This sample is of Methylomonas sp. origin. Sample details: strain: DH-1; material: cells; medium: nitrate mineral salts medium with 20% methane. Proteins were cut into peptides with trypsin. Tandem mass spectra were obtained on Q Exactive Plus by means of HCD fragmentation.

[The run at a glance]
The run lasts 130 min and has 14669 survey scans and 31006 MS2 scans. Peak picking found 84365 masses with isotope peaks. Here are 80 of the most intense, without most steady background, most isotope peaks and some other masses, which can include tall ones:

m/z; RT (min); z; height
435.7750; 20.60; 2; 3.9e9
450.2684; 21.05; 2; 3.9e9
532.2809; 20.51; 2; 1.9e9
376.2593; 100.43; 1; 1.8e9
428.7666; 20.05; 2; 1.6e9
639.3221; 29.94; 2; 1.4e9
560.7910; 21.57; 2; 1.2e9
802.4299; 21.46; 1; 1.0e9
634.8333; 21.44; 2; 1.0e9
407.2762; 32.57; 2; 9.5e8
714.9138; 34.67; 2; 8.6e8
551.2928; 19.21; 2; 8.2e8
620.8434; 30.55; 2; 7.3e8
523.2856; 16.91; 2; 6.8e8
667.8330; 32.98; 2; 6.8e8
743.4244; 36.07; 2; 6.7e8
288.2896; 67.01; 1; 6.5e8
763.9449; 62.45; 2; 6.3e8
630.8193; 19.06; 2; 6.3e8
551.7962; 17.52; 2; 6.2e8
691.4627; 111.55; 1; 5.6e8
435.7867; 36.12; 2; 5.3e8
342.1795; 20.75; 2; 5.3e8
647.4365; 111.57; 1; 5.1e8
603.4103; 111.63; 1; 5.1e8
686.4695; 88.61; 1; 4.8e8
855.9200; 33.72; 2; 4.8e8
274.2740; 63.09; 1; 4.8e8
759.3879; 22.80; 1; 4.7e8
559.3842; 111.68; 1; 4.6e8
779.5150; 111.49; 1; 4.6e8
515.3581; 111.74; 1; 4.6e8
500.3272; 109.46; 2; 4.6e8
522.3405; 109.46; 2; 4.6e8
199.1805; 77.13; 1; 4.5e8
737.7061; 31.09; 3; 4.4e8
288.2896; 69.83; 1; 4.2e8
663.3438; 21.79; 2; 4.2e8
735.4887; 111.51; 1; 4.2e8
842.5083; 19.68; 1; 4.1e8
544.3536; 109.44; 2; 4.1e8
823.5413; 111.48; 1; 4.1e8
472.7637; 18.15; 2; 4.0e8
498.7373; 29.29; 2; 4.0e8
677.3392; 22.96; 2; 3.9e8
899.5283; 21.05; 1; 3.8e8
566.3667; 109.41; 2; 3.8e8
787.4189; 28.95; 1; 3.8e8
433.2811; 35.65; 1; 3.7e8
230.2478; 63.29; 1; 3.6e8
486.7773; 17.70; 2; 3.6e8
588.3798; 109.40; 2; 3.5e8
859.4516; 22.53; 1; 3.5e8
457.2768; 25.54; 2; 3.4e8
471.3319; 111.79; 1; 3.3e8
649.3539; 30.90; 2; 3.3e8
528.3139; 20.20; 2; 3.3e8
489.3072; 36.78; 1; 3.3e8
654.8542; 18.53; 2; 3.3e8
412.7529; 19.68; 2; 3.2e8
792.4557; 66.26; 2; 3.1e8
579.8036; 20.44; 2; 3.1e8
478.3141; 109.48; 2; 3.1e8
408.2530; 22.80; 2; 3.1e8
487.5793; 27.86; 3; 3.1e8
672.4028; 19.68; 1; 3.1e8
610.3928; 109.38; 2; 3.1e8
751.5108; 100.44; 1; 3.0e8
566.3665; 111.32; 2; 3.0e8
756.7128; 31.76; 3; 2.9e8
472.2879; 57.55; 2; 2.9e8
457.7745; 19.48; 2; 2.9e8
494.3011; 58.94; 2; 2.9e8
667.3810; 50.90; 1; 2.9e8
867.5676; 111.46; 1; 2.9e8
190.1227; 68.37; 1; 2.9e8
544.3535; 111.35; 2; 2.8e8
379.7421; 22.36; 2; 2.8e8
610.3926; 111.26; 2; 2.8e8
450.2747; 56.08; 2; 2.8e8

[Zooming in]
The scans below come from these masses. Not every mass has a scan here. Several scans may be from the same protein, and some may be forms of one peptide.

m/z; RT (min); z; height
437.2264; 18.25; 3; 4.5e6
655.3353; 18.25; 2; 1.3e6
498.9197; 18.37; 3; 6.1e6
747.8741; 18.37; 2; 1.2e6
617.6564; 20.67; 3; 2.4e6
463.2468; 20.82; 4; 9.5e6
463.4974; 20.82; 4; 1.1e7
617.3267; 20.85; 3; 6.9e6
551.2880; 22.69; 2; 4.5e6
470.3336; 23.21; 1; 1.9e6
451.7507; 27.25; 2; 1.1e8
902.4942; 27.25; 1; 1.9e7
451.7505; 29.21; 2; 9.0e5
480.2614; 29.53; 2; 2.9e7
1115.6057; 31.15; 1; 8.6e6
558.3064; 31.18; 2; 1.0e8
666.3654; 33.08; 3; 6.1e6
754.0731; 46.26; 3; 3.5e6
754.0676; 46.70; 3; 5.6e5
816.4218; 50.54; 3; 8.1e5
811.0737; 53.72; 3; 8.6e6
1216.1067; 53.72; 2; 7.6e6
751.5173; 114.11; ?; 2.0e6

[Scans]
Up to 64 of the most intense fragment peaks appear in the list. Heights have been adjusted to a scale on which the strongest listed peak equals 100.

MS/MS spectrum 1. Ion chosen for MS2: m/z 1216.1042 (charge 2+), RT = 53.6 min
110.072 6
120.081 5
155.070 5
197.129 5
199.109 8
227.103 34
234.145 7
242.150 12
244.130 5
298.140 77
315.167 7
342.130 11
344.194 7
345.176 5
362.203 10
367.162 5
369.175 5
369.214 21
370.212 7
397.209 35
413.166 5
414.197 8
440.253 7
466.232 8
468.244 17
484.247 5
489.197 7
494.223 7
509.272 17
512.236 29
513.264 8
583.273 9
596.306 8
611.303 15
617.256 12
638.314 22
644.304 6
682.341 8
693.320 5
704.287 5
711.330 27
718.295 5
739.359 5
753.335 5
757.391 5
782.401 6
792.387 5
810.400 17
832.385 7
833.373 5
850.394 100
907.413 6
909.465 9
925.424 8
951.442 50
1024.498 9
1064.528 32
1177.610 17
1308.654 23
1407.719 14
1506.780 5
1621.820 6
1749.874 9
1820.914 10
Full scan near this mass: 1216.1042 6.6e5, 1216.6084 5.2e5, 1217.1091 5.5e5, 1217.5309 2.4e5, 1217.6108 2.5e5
Fragment annotation:
234.145,y2
362.203,y3
509.272,y4
638.314,y5
753.335,y6
850.394,y7
951.442,y8
1064.528,y9
1177.610,y10
1308.654,y11
1407.719,y12
1506.780,y13
1621.820,y14
1749.874,y16
1820.914,y17
512.236,b5
611.303,b6
682.341,b7
739.359,b8
810.400,b9
925.424,b10
1024.498,b11
344.194,y3-18
345.176,y3-17
832.385,y7-18
833.373,y7-17
494.223,b5-18
792.387,b9-18
907.413,b10-18
782.401,a9
197.129,VP internal
199.109,TP internal
227.103,PE internal
242.150,AVA internal
298.140,PEA internal
342.130,PDE internal
397.209,VPEA internal
468.244,PEAVA internal
489.197,PDEF internal
617.256,PDEFQ internal
704.287,PDEFQS internal
120.081,Imm-F
Sequence: DVPEAVAGADVVMILTPDEFQSK
Probability: 0.99
Source protein: Ketol-acid reductoisomerase (NADP(+)) (ilvC, A0A291IM97, Methylomonas koyamae)

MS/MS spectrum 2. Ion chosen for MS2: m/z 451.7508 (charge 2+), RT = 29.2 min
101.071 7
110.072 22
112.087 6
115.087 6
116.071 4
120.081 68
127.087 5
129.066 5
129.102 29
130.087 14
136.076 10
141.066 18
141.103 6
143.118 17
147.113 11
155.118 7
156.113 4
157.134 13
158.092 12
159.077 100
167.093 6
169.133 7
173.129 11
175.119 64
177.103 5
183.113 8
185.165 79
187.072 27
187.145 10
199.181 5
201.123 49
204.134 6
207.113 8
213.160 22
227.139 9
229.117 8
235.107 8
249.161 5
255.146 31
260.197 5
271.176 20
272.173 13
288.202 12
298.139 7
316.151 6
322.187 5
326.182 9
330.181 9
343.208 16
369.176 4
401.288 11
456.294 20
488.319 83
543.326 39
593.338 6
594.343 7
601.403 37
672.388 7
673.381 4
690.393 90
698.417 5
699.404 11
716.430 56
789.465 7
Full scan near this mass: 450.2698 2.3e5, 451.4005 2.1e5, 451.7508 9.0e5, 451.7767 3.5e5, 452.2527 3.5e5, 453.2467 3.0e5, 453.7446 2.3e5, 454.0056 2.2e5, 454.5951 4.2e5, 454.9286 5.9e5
Fragment annotation:
175.119,y1
288.202,y2
401.288,y3
488.319,y4
601.403,y5
716.430,y6
187.072,b2
158.092,y1-17
271.176,y2-17
698.417,y6-18
699.404,y6-17
159.077,a2
298.139,DLS-18 internal
316.151,DLS internal
112.087,Imm-R-17
Sequence: DADLSIIR
Probability: 0.99
Source protein: Ketol-acid reductoisomerase (NADP(+)) (ilvC, A0A291IM97, Methylomonas koyamae)

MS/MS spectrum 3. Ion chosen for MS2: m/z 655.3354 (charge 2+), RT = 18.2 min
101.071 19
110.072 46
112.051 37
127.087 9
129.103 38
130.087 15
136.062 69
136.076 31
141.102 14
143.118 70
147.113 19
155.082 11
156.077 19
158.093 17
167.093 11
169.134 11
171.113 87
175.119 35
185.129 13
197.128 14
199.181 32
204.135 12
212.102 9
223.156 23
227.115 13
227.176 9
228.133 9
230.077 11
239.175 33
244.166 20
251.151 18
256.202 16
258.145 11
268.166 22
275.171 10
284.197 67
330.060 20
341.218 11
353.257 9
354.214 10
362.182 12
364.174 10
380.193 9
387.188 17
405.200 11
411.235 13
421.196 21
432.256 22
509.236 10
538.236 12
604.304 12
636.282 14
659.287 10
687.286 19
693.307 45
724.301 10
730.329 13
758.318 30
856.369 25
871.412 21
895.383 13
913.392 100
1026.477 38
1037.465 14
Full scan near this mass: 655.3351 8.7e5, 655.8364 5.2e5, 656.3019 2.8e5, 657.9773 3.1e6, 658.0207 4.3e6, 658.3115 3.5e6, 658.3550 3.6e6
Fragment annotation:
156.077,y1
227.115,y2
364.174,y3
421.196,y4
636.282,y6
693.307,y7
856.369,y8
913.392,y9
1026.477,y10
171.113,b2
284.197,b3
895.383,y9-18
143.118,a2
256.202,a3
185.129,AI internal
199.181,II-28 internal
227.176,II internal
101.071,Imm-Q
110.072,Imm-H
136.076,Imm-Y
Sequence: VAIIGYGSQGHAH
Probability: 0.99
Source protein: Ketol-acid reductoisomerase (NADP(+)) (ilvC, A0A291IM97, Methylomonas koyamae)

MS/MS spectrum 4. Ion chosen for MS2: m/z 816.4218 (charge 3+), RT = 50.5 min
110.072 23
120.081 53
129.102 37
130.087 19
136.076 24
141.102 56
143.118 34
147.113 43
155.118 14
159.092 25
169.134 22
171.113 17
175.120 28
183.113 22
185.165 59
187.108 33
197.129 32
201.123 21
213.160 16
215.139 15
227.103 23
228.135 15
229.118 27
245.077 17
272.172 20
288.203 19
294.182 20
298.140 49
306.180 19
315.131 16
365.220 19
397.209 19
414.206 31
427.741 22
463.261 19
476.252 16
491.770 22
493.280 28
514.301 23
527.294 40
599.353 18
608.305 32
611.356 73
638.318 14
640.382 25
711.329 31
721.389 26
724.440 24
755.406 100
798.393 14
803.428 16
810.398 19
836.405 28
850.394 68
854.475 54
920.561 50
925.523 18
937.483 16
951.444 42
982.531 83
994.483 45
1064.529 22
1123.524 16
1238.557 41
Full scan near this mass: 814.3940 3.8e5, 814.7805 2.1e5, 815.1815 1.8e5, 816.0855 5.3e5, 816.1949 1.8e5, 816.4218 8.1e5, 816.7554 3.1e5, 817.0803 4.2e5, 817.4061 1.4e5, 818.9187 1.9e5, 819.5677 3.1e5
Fragment annotation:
147.113,y1
638.318,y5
850.394,y7
951.444,y8
1064.529,y9
129.102,y1-18
130.087,y1-17
187.108,a2
120.081,Imm-F
Sequence: DVPEAIAGADVVMILTPDEFQSK at M+2
Probability: 0.60
Source protein: a variant or close relative of Ketol-acid reductoisomerase (NADP(+)) (ilvC, A0A291IM97, Methylomonas koyamae), if the peptide is right

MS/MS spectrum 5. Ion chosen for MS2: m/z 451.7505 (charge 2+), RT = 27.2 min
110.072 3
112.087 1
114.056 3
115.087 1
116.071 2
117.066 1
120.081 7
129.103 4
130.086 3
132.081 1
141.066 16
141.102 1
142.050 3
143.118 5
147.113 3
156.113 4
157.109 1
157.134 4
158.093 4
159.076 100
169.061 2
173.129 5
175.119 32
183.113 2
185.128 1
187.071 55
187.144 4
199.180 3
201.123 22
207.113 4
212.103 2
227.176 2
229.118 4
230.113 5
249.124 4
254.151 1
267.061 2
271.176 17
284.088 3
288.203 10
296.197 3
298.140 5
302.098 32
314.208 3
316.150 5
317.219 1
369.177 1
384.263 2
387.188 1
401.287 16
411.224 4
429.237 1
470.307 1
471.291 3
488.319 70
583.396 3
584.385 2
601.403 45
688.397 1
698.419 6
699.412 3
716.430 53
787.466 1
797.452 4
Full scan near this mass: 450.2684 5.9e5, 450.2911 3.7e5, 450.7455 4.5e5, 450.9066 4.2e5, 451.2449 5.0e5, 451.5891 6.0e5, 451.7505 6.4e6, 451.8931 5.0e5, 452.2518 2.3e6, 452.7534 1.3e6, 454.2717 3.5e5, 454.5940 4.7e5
Same precursor as scan 2, but 2 min earlier. Shared peaks include scan 2's b2, y1, y2, y3, y4, y5 and y6.
Fragment annotation:
175.119,y1
288.203,y2
401.287,y3
488.319,y4
601.403,y5
716.430,y6
787.466,y7
187.071,b2
302.098,b3
157.109,y1-18
158.093,y1-17
271.176,y2-17
384.263,y3-17
470.307,y4-18
471.291,y4-17
583.396,y5-18
698.419,y6-18
169.061,b2-18
284.088,b3-18
159.076,a2
173.129,LS-28 internal
183.113,LS-18 internal
199.180,II-28 internal
201.123,LS internal
227.176,II internal
229.118,DL internal
296.197,LSI-18 internal
298.140,DLS-18 internal
314.208,LSI internal
316.150,DLS internal
387.188,ADLS internal
429.237,DLSI internal
112.087,Imm-R-17
Sequence: DADLSIIR
Probability: 0.99
Source protein: Ketol-acid reductoisomerase (NADP(+)) (ilvC, A0A291IM97, Methylomonas koyamae)

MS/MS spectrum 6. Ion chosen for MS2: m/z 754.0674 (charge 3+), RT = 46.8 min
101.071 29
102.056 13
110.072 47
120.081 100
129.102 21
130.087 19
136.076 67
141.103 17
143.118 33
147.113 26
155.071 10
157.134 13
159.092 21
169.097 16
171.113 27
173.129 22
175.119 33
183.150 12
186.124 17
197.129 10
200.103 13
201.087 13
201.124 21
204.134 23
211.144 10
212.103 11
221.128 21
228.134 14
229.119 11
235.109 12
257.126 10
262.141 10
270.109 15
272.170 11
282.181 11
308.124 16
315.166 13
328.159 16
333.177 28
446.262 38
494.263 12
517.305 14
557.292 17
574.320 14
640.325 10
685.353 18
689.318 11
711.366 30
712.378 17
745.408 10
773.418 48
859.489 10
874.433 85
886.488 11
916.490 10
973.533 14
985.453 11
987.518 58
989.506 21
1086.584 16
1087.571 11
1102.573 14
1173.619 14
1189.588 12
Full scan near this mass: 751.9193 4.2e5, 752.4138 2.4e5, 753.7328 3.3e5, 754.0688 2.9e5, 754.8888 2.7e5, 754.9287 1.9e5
Fragment annotation: none made
Sequence: no peptide assigned

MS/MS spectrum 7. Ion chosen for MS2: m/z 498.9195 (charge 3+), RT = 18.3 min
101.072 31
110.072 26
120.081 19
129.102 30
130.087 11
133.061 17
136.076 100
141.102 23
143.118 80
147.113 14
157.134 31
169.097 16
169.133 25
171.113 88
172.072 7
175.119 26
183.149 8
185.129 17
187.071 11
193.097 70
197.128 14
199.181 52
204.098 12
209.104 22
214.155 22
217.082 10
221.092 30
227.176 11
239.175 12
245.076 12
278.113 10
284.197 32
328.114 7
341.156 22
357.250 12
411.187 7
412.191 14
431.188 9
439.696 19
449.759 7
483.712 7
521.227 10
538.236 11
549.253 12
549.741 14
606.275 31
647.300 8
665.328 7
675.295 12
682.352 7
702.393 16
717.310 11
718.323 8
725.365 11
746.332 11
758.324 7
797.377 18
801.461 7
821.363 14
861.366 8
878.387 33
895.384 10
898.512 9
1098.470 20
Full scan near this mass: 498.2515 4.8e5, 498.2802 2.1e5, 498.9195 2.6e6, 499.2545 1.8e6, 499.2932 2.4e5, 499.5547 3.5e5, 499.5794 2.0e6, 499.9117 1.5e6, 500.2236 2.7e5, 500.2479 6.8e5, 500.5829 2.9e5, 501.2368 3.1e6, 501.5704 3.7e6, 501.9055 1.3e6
Relative to scan 3, the neutral mass is about 185.08 Da heavier. The peaks in common include scan 3's b2 and b3. Moved by the same mass: that scan's y1 to 341.156 (y3 here), y2 to 412.191 (y4 here), y3 to 549.253 (y5 here), y4 to 606.275 (y6 here), y6 to 821.363 (y8 here).
Fragment annotation:
133.061,y1
204.098,y2
341.156,y3
412.191,y4
549.253,y5
606.275,y6
821.363,y8
411.187,y8(2+)
878.387,y9
439.696,y9(2+)
521.227,y10(2+)
1098.470,y11
549.741,y11(2+)
171.113,b2
284.197,b3
187.071,y2-17
717.310,y7-17
861.366,y9-17
431.188,y9-17(2+)
143.118,a2
157.134,AI-28 internal
185.129,AI internal
193.097,GY-28 internal
199.181,II-28 internal
209.104,HA internal
221.092,GY internal
227.176,II internal
278.113,GYG internal
101.072,Imm-Q
110.072,Imm-H
136.076,Imm-Y
Sequence: VAIIGYGSQGHAHAN
Probability: 0.99
Source protein: Ketol-acid reductoisomerase (NADP(+)) (ilvC, A0A291IM97, Methylomonas koyamae)

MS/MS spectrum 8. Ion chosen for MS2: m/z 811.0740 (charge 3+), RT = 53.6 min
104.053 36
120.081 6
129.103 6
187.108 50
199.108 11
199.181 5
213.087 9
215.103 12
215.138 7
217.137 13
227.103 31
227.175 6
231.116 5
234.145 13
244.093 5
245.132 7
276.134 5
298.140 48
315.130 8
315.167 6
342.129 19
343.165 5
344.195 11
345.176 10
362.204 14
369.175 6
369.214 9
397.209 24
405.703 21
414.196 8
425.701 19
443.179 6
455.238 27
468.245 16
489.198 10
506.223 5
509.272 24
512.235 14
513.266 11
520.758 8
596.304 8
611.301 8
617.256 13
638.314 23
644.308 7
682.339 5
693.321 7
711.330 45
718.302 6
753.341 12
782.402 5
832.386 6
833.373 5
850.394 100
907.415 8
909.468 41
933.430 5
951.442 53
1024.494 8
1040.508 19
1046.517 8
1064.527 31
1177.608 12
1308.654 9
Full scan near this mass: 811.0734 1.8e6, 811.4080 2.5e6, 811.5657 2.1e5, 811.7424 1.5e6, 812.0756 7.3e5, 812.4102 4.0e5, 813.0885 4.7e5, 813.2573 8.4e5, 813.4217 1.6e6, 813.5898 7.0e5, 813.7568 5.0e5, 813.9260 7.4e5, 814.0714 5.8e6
The same neutral mass as scan 1, at another charge and at about the same time. Recurring here: that scan's y4, y5, y6, y7, y8, y9, y10 and y11.
Fragment annotation:
234.145,y2
362.204,y3
509.272,y4
638.314,y5
753.341,y6
850.394,y7
425.701,y7(2+)
951.442,y8
1064.527,y9
1177.608,y10
1308.654,y11
215.103,b2
512.235,b5
611.301,b6
682.339,b7
1024.494,b11
129.103,y1-18
344.195,y3-18
345.176,y3-17
832.386,y7-18
833.373,y7-17
933.430,y8-18
1046.517,y9-18
907.415,b10-18
187.108,a2
199.108,TP internal
199.181,IL-28 internal
213.087,PD internal
215.138,LT internal
217.137,MI-28 internal
227.103,PE internal
227.175,IL internal
231.116,VM internal
244.093,GAD internal
245.132,MI internal
276.134,FQ internal
298.140,PEA internal
315.130,AGAD internal
342.129,PDE internal
397.209,VPEA internal
443.179,TPDE internal
468.245,PEAVA internal
489.198,PDEF internal
617.256,PDEFQ internal
104.053,Imm-M
120.081,Imm-F
Sequence: DVPEAVAGADVVMILTPDEFQSK
Probability: 0.99
Source protein: Ketol-acid reductoisomerase (NADP(+)) (ilvC, A0A291IM97, Methylomonas koyamae)

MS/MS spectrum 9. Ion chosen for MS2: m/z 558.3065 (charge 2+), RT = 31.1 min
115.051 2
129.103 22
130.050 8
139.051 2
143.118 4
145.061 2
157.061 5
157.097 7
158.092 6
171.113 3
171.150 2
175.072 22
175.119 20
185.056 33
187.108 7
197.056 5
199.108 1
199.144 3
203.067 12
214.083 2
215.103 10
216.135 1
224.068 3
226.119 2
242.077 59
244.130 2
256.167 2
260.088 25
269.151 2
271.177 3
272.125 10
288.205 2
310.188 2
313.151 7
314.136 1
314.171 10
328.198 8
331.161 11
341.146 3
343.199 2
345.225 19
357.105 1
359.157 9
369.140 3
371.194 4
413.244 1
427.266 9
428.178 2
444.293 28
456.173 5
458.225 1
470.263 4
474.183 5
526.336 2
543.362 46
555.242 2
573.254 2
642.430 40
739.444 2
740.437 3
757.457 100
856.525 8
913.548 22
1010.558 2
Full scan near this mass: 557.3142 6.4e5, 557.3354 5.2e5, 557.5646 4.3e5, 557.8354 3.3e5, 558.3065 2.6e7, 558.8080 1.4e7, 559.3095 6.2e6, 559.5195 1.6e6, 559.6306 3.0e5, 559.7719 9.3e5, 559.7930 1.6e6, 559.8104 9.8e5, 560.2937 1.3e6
Fragment annotation:
175.119,y1
288.205,y2
345.225,y3
444.293,y4
543.362,y5
642.430,y6
757.457,y7
856.525,y8
913.548,y9
203.067,b2
260.088,b3
359.157,b4
474.183,b5
573.254,b6
158.092,y1-17
271.177,y2-17
328.198,y3-17
427.266,y4-17
526.336,y5-17
739.444,y7-18
740.437,y7-17
185.056,b2-18
242.077,b3-18
341.146,b4-18
456.173,b5-18
555.242,b6-18
175.072,a2
331.161,a4
129.103,GV-28 internal
143.118,GL-28 internal
145.061,SG internal
157.097,GV internal
171.113,GL internal
171.150,VV-28 internal
187.108,VD-28 internal
199.144,VV internal
215.103,VD internal
226.119,SGV-18 internal
244.130,SGV internal
256.167,VVG internal
272.125,GVD internal
314.171,VDV internal
371.194,GVDV internal
Sequence: DSGVDVVVGLR
Probability: 0.99
Source protein: Ketol-acid reductoisomerase (NADP(+)) (ilvC, A0A291IM97, Methylomonas koyamae)

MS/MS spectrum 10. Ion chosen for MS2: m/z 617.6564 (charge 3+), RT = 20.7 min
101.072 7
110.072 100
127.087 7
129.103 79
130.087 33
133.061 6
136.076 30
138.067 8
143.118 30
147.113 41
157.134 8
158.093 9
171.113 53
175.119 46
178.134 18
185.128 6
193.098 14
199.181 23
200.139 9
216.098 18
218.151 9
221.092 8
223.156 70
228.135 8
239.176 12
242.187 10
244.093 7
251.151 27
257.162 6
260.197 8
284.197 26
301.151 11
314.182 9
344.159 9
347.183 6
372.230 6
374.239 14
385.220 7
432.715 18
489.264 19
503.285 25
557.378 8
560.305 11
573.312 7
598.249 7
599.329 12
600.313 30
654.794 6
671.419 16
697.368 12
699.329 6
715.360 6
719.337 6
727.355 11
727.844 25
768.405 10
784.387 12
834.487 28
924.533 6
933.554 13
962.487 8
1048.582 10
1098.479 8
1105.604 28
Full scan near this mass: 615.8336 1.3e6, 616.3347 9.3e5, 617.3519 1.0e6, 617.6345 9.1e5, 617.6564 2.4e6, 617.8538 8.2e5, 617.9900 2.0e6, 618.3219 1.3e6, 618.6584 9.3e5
Compared with scan 7, the neutral mass is about 356.21 Da heavier. Shared peaks include that scan's b2 and b3. Moved by the same mass: that scan's y1 to 489.264 (y4 here), y2 to 560.305 (y5 here), y3 to 697.368 (y6 here), y4 to 768.405 (y7 here), y6 to 962.487 (y9 here).
Fragment annotation:
147.113,y1
260.197,y2
374.239,y3
489.264,y4
560.305,y5
697.368,y6
768.405,y7
962.487,y9
699.329,y13(2+)
727.844,y14(2+)
784.387,y15(2+)
171.113,b2
284.197,b3
129.103,y1-18
130.087,y1-17
242.187,y2-18
719.337,y14-17(2+)
143.118,a2
101.072,Imm-Q
110.072,Imm-H
136.076,Imm-Y
Sequence: VAIIGYGSQGHAHAN(deam)NLK
Probability: 0.90
Alternative assignments: VAIIGYGSQGHAHANN(deam)LK [0.05]
Source protein: Ketol-acid reductoisomerase (NADP(+)) (ilvC, A0A291IM97, Methylomonas koyamae)

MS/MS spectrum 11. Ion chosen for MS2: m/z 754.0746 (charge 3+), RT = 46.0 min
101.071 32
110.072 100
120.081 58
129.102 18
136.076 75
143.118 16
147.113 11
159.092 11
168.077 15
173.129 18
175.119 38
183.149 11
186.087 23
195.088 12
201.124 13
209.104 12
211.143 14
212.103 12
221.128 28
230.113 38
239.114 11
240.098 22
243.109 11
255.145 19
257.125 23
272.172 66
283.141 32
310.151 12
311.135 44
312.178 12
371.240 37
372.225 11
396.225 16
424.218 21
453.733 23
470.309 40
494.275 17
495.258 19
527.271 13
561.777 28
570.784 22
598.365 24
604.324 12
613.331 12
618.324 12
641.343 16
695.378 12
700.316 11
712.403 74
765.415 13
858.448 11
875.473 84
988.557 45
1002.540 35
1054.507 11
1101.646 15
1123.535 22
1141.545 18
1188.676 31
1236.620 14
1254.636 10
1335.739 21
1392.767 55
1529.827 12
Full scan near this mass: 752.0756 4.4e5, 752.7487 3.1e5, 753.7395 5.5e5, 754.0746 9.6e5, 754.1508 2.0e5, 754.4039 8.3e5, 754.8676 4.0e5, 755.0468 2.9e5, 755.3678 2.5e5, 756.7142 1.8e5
Fragment annotation:
175.119,y1
272.172,y2
371.240,y3
470.309,y4
598.365,y5
712.403,y6
875.473,y7
988.557,y8
1101.646,y9
1188.676,y10
1335.739,y11
1392.767,y12
1529.827,y13
765.415,y13(2+)
186.087,b2
257.125,b3
255.145,y2-17
695.378,y6-17
858.448,y7-17
168.077,b2-18
239.114,b3-18
240.098,b3-17
310.151,b4-18
311.135,b4-17
424.218,b5-17
494.275,b6-18
495.258,b6-17
641.343,b7-18
453.733,b10-18(2+)
1054.507,b11-17
527.271,b11-18(2+)
1141.545,b12-17
570.784,b12-18(2+)
1254.636,b13-17
101.071,a1
173.129,SI-28 internal
195.088,HG internal
201.124,SI internal
209.104,AH internal
243.109,NQ internal
110.072,Imm-H
120.081,Imm-F
136.076,Imm-Y
Sequence: QGAALAFAHGFSILYNQVVPR at M+1
Probability: 0.99
Source protein: a variant or close relative of Ketol-acid reductoisomerase (NADP(+)) (ilvC, A0A291IM97, Methylomonas koyamae)

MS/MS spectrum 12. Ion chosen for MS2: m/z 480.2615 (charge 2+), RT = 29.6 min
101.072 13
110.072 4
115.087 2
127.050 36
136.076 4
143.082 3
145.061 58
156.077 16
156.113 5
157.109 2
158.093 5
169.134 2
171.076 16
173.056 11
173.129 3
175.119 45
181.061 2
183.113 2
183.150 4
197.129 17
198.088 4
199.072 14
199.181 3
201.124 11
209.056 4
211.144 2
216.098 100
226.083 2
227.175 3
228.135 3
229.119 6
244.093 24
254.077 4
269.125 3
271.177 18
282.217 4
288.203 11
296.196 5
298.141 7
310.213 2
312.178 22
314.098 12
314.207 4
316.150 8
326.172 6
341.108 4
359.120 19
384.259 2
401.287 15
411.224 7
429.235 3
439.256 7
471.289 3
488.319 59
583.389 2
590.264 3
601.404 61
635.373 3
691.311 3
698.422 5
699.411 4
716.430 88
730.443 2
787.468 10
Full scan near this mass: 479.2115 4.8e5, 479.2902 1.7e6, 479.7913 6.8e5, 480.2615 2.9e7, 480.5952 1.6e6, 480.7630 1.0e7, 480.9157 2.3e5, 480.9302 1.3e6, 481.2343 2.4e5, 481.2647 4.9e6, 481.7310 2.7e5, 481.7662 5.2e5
Compared with scan 2, this peptide measures about 57.02 Da heavier. Shared peaks include scan 2's y1, y2, y3, y4, y5 and y6. Shifted by that mass: that scan's b2 to 244.093.
Fragment annotation:
175.119,y1
288.203,y2
401.287,y3
488.319,y4
601.404,y5
716.430,y6
787.468,y7
173.056,b1
244.093,b2
359.120,b3
157.109,y1-18
158.093,y1-17
271.177,y2-17
384.259,y3-17
471.289,y4-17
583.389,y5-18
698.422,y6-18
699.411,y6-17
226.083,b2-18
341.108,b3-18
145.061,a1
216.098,a2
173.129,LS-28 internal
183.113,LS-18 internal
199.181,II-28 internal
201.124,LS internal
227.175,II internal
229.119,DL internal
296.196,LSI-18 internal
298.141,DLS-18 internal
314.207,LSI internal
316.150,DLS internal
429.235,DLSI internal
Sequence: (cam)-DADLSIIR
Probability: 0.80
Alternative assignments: D(cam)ADLSIIR [0.10]
Source protein: Ketol-acid reductoisomerase (NADP(+)) (ilvC, A0A291IM97, Methylomonas koyamae)

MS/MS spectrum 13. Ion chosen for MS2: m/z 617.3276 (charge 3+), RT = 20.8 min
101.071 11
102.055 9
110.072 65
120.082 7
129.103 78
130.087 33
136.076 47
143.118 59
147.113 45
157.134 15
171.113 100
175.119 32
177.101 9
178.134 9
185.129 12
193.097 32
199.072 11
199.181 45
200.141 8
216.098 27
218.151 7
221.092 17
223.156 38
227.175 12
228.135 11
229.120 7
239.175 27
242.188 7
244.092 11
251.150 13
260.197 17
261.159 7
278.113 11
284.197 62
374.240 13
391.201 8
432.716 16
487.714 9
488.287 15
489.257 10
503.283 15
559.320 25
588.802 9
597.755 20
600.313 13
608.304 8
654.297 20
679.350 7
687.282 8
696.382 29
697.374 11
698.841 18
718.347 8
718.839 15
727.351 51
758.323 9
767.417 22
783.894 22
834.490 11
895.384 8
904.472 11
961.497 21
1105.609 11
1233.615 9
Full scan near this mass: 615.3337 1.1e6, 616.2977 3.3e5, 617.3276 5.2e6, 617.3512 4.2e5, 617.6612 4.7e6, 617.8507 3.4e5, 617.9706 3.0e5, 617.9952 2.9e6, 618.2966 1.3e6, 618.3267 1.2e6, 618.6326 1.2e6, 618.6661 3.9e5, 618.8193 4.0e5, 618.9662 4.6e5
Against scan 10, this peptide measures about 0.99 Da lighter. The peaks in common include that scan's b2, b3, y1, y2 and y3. Moved by the same mass: that scan's y4 to 488.287, y5 to 559.320, y6 to 696.382, y7 to 767.417, y9 to 961.497.
Fragment annotation:
147.113,y1
260.197,y2
374.240,y3
488.287,y4
559.320,y5
696.382,y6
767.417,y7
904.472,y8
961.497,y9
588.802,y11(2+)
1233.615,y12
698.841,y13(2+)
727.351,y14(2+)
783.894,y15(2+)
171.113,b2
284.197,b3
129.103,y1-18
130.087,y1-17
242.188,y2-18
679.350,y6-17
608.304,y12-18(2+)
718.347,y14-18(2+)
718.839,y14-17(2+)
143.118,a2
157.134,AI-28 internal
185.129,AI internal
193.097,GY-28 internal
199.181,II-28 internal
200.141,NL-28 internal
216.098,SQ internal
221.092,GY internal
227.175,II internal
228.135,NL internal
278.113,GYG internal
391.201,IGYG internal
101.071,Imm-Q
110.072,Imm-H
136.076,Imm-Y
Sequence: VAIIGYGSQGHAHANNLK
Probability: 0.99
Source protein: Ketol-acid reductoisomerase (NADP(+)) (ilvC, A0A291IM97, Methylomonas koyamae)

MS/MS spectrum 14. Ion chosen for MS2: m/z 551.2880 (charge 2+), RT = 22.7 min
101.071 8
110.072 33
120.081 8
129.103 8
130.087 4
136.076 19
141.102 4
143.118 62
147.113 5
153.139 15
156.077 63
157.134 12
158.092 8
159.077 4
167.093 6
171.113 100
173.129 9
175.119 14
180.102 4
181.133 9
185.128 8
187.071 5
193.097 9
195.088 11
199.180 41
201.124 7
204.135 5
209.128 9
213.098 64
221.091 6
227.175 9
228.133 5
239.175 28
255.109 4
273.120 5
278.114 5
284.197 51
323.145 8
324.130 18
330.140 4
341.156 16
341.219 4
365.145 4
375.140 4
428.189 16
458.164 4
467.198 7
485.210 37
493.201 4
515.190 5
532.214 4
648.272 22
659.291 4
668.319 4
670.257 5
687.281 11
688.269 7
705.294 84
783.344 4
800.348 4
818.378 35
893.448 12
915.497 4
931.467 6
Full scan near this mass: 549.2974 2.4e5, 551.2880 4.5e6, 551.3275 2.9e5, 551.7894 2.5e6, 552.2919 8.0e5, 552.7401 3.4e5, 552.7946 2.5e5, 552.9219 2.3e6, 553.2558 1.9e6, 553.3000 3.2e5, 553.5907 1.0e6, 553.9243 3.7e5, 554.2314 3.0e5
Compared with scan 3, the neutral mass is about 208.09 Da lighter. Shared peaks include that scan's b2, b3 and y1. Moved by the same mass: that scan's y4 to 213.098 (y2 here), y6 to 428.189 (y4 here), y7 to 485.210 (y5 here), y8 to 648.272 (y6 here), y9 to 705.294 (y7 here).
Fragment annotation:
156.077,y1
213.098,y2
341.156,y3
428.189,y4
485.210,y5
648.272,y6
705.294,y7
818.378,y8
931.467,y9
171.113,b2
284.197,b3
195.088,y2-18
323.145,y3-18
324.130,y3-17
467.198,y5-18
687.281,y7-18
688.269,y7-17
143.118,a2
157.134,AI-28 internal
185.128,AI internal
193.097,GY-28 internal
199.180,II-28 internal
221.091,GY internal
227.175,II internal
255.109,GSQ-18 internal
273.120,GSQ internal
278.114,GYG internal
330.140,GSQG internal
365.145,GYGS internal
101.071,Imm-Q
110.072,Imm-H
136.076,Imm-Y
Sequence: VAIIGYGSQGH
Probability: 0.99
Source protein: Ketol-acid reductoisomerase (NADP(+)) (ilvC, A0A291IM97, Methylomonas koyamae)

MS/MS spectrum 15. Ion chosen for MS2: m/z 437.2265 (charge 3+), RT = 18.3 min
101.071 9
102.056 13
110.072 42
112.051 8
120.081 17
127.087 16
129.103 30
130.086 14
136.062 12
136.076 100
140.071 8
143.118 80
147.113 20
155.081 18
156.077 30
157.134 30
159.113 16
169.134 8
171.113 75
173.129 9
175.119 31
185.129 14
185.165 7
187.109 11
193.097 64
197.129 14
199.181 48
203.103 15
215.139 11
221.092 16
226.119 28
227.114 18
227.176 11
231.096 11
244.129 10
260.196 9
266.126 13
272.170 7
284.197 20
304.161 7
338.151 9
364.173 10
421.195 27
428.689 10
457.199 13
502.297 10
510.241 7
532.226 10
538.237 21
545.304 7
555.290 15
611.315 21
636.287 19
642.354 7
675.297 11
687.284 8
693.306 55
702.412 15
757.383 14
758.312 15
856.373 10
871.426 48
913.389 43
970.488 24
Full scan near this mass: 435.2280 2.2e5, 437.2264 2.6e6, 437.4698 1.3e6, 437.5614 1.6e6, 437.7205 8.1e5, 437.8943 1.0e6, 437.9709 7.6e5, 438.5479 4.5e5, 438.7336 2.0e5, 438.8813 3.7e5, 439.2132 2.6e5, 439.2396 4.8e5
The same neutral mass as scan 3, at another charge and at about the same time. Recurring here: that scan's y1, y2, y3, y4, y6, y7, y8 and y9.
Fragment annotation:
156.077,y1
227.114,y2
364.173,y3
421.195,y4
636.287,y6
693.306,y7
856.373,y8
428.689,y8(2+)
913.389,y9
457.199,y9(2+)
171.113,b2
284.197,b3
532.226,y5-17
675.297,y7-18
338.151,y7-18(2+)
143.118,a2
157.134,AI-28 internal
185.129,AI internal
193.097,GY-28 internal
199.181,II-28 internal
221.092,GY internal
227.176,II internal
266.126,GHA internal
101.071,Imm-Q
110.072,Imm-H
136.076,Imm-Y
Sequence: VAIIGYGSQGHAH
Probability: 0.99
Source protein: Ketol-acid reductoisomerase (NADP(+)) (ilvC, A0A291IM97, Methylomonas koyamae)

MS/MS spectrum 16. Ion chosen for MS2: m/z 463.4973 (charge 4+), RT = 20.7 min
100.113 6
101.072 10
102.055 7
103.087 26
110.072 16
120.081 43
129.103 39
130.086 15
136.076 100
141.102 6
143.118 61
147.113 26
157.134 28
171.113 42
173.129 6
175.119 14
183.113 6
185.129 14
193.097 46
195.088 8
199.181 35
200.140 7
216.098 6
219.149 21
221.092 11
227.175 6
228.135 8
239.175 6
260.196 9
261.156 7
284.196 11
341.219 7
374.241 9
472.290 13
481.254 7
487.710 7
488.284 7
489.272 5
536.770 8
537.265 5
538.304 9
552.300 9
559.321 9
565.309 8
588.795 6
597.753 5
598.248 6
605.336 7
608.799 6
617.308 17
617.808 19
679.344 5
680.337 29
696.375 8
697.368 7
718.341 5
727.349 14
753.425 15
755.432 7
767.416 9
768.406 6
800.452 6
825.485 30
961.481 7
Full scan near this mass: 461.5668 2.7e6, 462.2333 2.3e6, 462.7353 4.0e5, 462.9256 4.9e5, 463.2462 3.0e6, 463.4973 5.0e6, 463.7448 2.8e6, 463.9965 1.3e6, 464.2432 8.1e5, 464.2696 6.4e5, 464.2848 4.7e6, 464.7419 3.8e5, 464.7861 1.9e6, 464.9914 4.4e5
Fragment annotation:
147.113,y1
260.196,y2
374.241,y3
488.284,y4
559.321,y5
696.375,y6
767.416,y7
481.254,y9(2+)
588.795,y11(2+)
617.308,y12(2+)
727.349,y14(2+)
171.113,b2
284.196,b3
129.103,y1-18
130.086,y1-17
679.344,y6-17
536.770,y10-17(2+)
608.799,y12-17(2+)
718.341,y14-18(2+)
143.118,a2
157.134,AI-28 internal
185.129,AI internal
193.097,GY-28 internal
195.088,GH internal
199.181,II-28 internal
200.140,NL-28 internal
216.098,SQ internal
221.092,GY internal
227.175,II internal
228.135,NL internal
101.072,Imm-Q
110.072,Imm-H
136.076,Imm-Y
617.808,y12(2+)+i
Sequence: VAIIGYGSQGHAHANNLK at M+1
Probability: 0.99
Source protein: Ketol-acid reductoisomerase (NADP(+)) (ilvC, A0A291IM97, Methylomonas koyamae)

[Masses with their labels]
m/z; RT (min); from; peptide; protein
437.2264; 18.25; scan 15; VAIIGYGSQGHAH; ilvC
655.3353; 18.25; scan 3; VAIIGYGSQGHAH; ilvC
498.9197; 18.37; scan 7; VAIIGYGSQGHAHAN; ilvC
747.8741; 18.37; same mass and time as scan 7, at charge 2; VAIIGYGSQGHAHAN; ilvC
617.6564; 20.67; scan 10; VAIIGYGSQGHAHAN(deam)NLK (site uncertain); ilvC
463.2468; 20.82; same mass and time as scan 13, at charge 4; VAIIGYGSQGHAHANNLK; ilvC
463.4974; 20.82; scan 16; VAIIGYGSQGHAHANNLK at M+1; ilvC
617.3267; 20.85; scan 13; VAIIGYGSQGHAHANNLK; ilvC
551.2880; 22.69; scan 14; VAIIGYGSQGH; ilvC
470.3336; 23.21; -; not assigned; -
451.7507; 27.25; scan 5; DADLSIIR; ilvC
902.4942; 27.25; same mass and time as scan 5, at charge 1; DADLSIIR; ilvC
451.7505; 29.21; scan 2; DADLSIIR; ilvC
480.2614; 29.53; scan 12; (cam)-DADLSIIR (site uncertain); ilvC
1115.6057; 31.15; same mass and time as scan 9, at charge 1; DSGVDVVVGLR; ilvC
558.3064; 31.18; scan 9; DSGVDVVVGLR; ilvC
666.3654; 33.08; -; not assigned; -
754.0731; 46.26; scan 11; QGAALAFAHGFSILYNQVVPR at M+1; a variant or close relative of ilvC
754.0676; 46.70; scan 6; not assigned; -
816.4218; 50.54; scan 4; DVPEAIAGADVVMILTPDEFQSK at M+2 (uncertain); a variant or close relative of ilvC, if the peptide is right
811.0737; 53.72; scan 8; DVPEAVAGADVVMILTPDEFQSK; ilvC
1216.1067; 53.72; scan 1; DVPEAVAGADVVMILTPDEFQSK; ilvC
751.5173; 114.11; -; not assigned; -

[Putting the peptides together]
- Scans 1, 2, 3, 5, 7, 8, 9, 10, 11, 12, 13, 14, 15 and 16: 8 peptides of Ketol-acid reductoisomerase (NADP(+)) (ilvC, A0A291IM97, Methylomonas koyamae) or of its close relatives. Scan 4 may belong here too.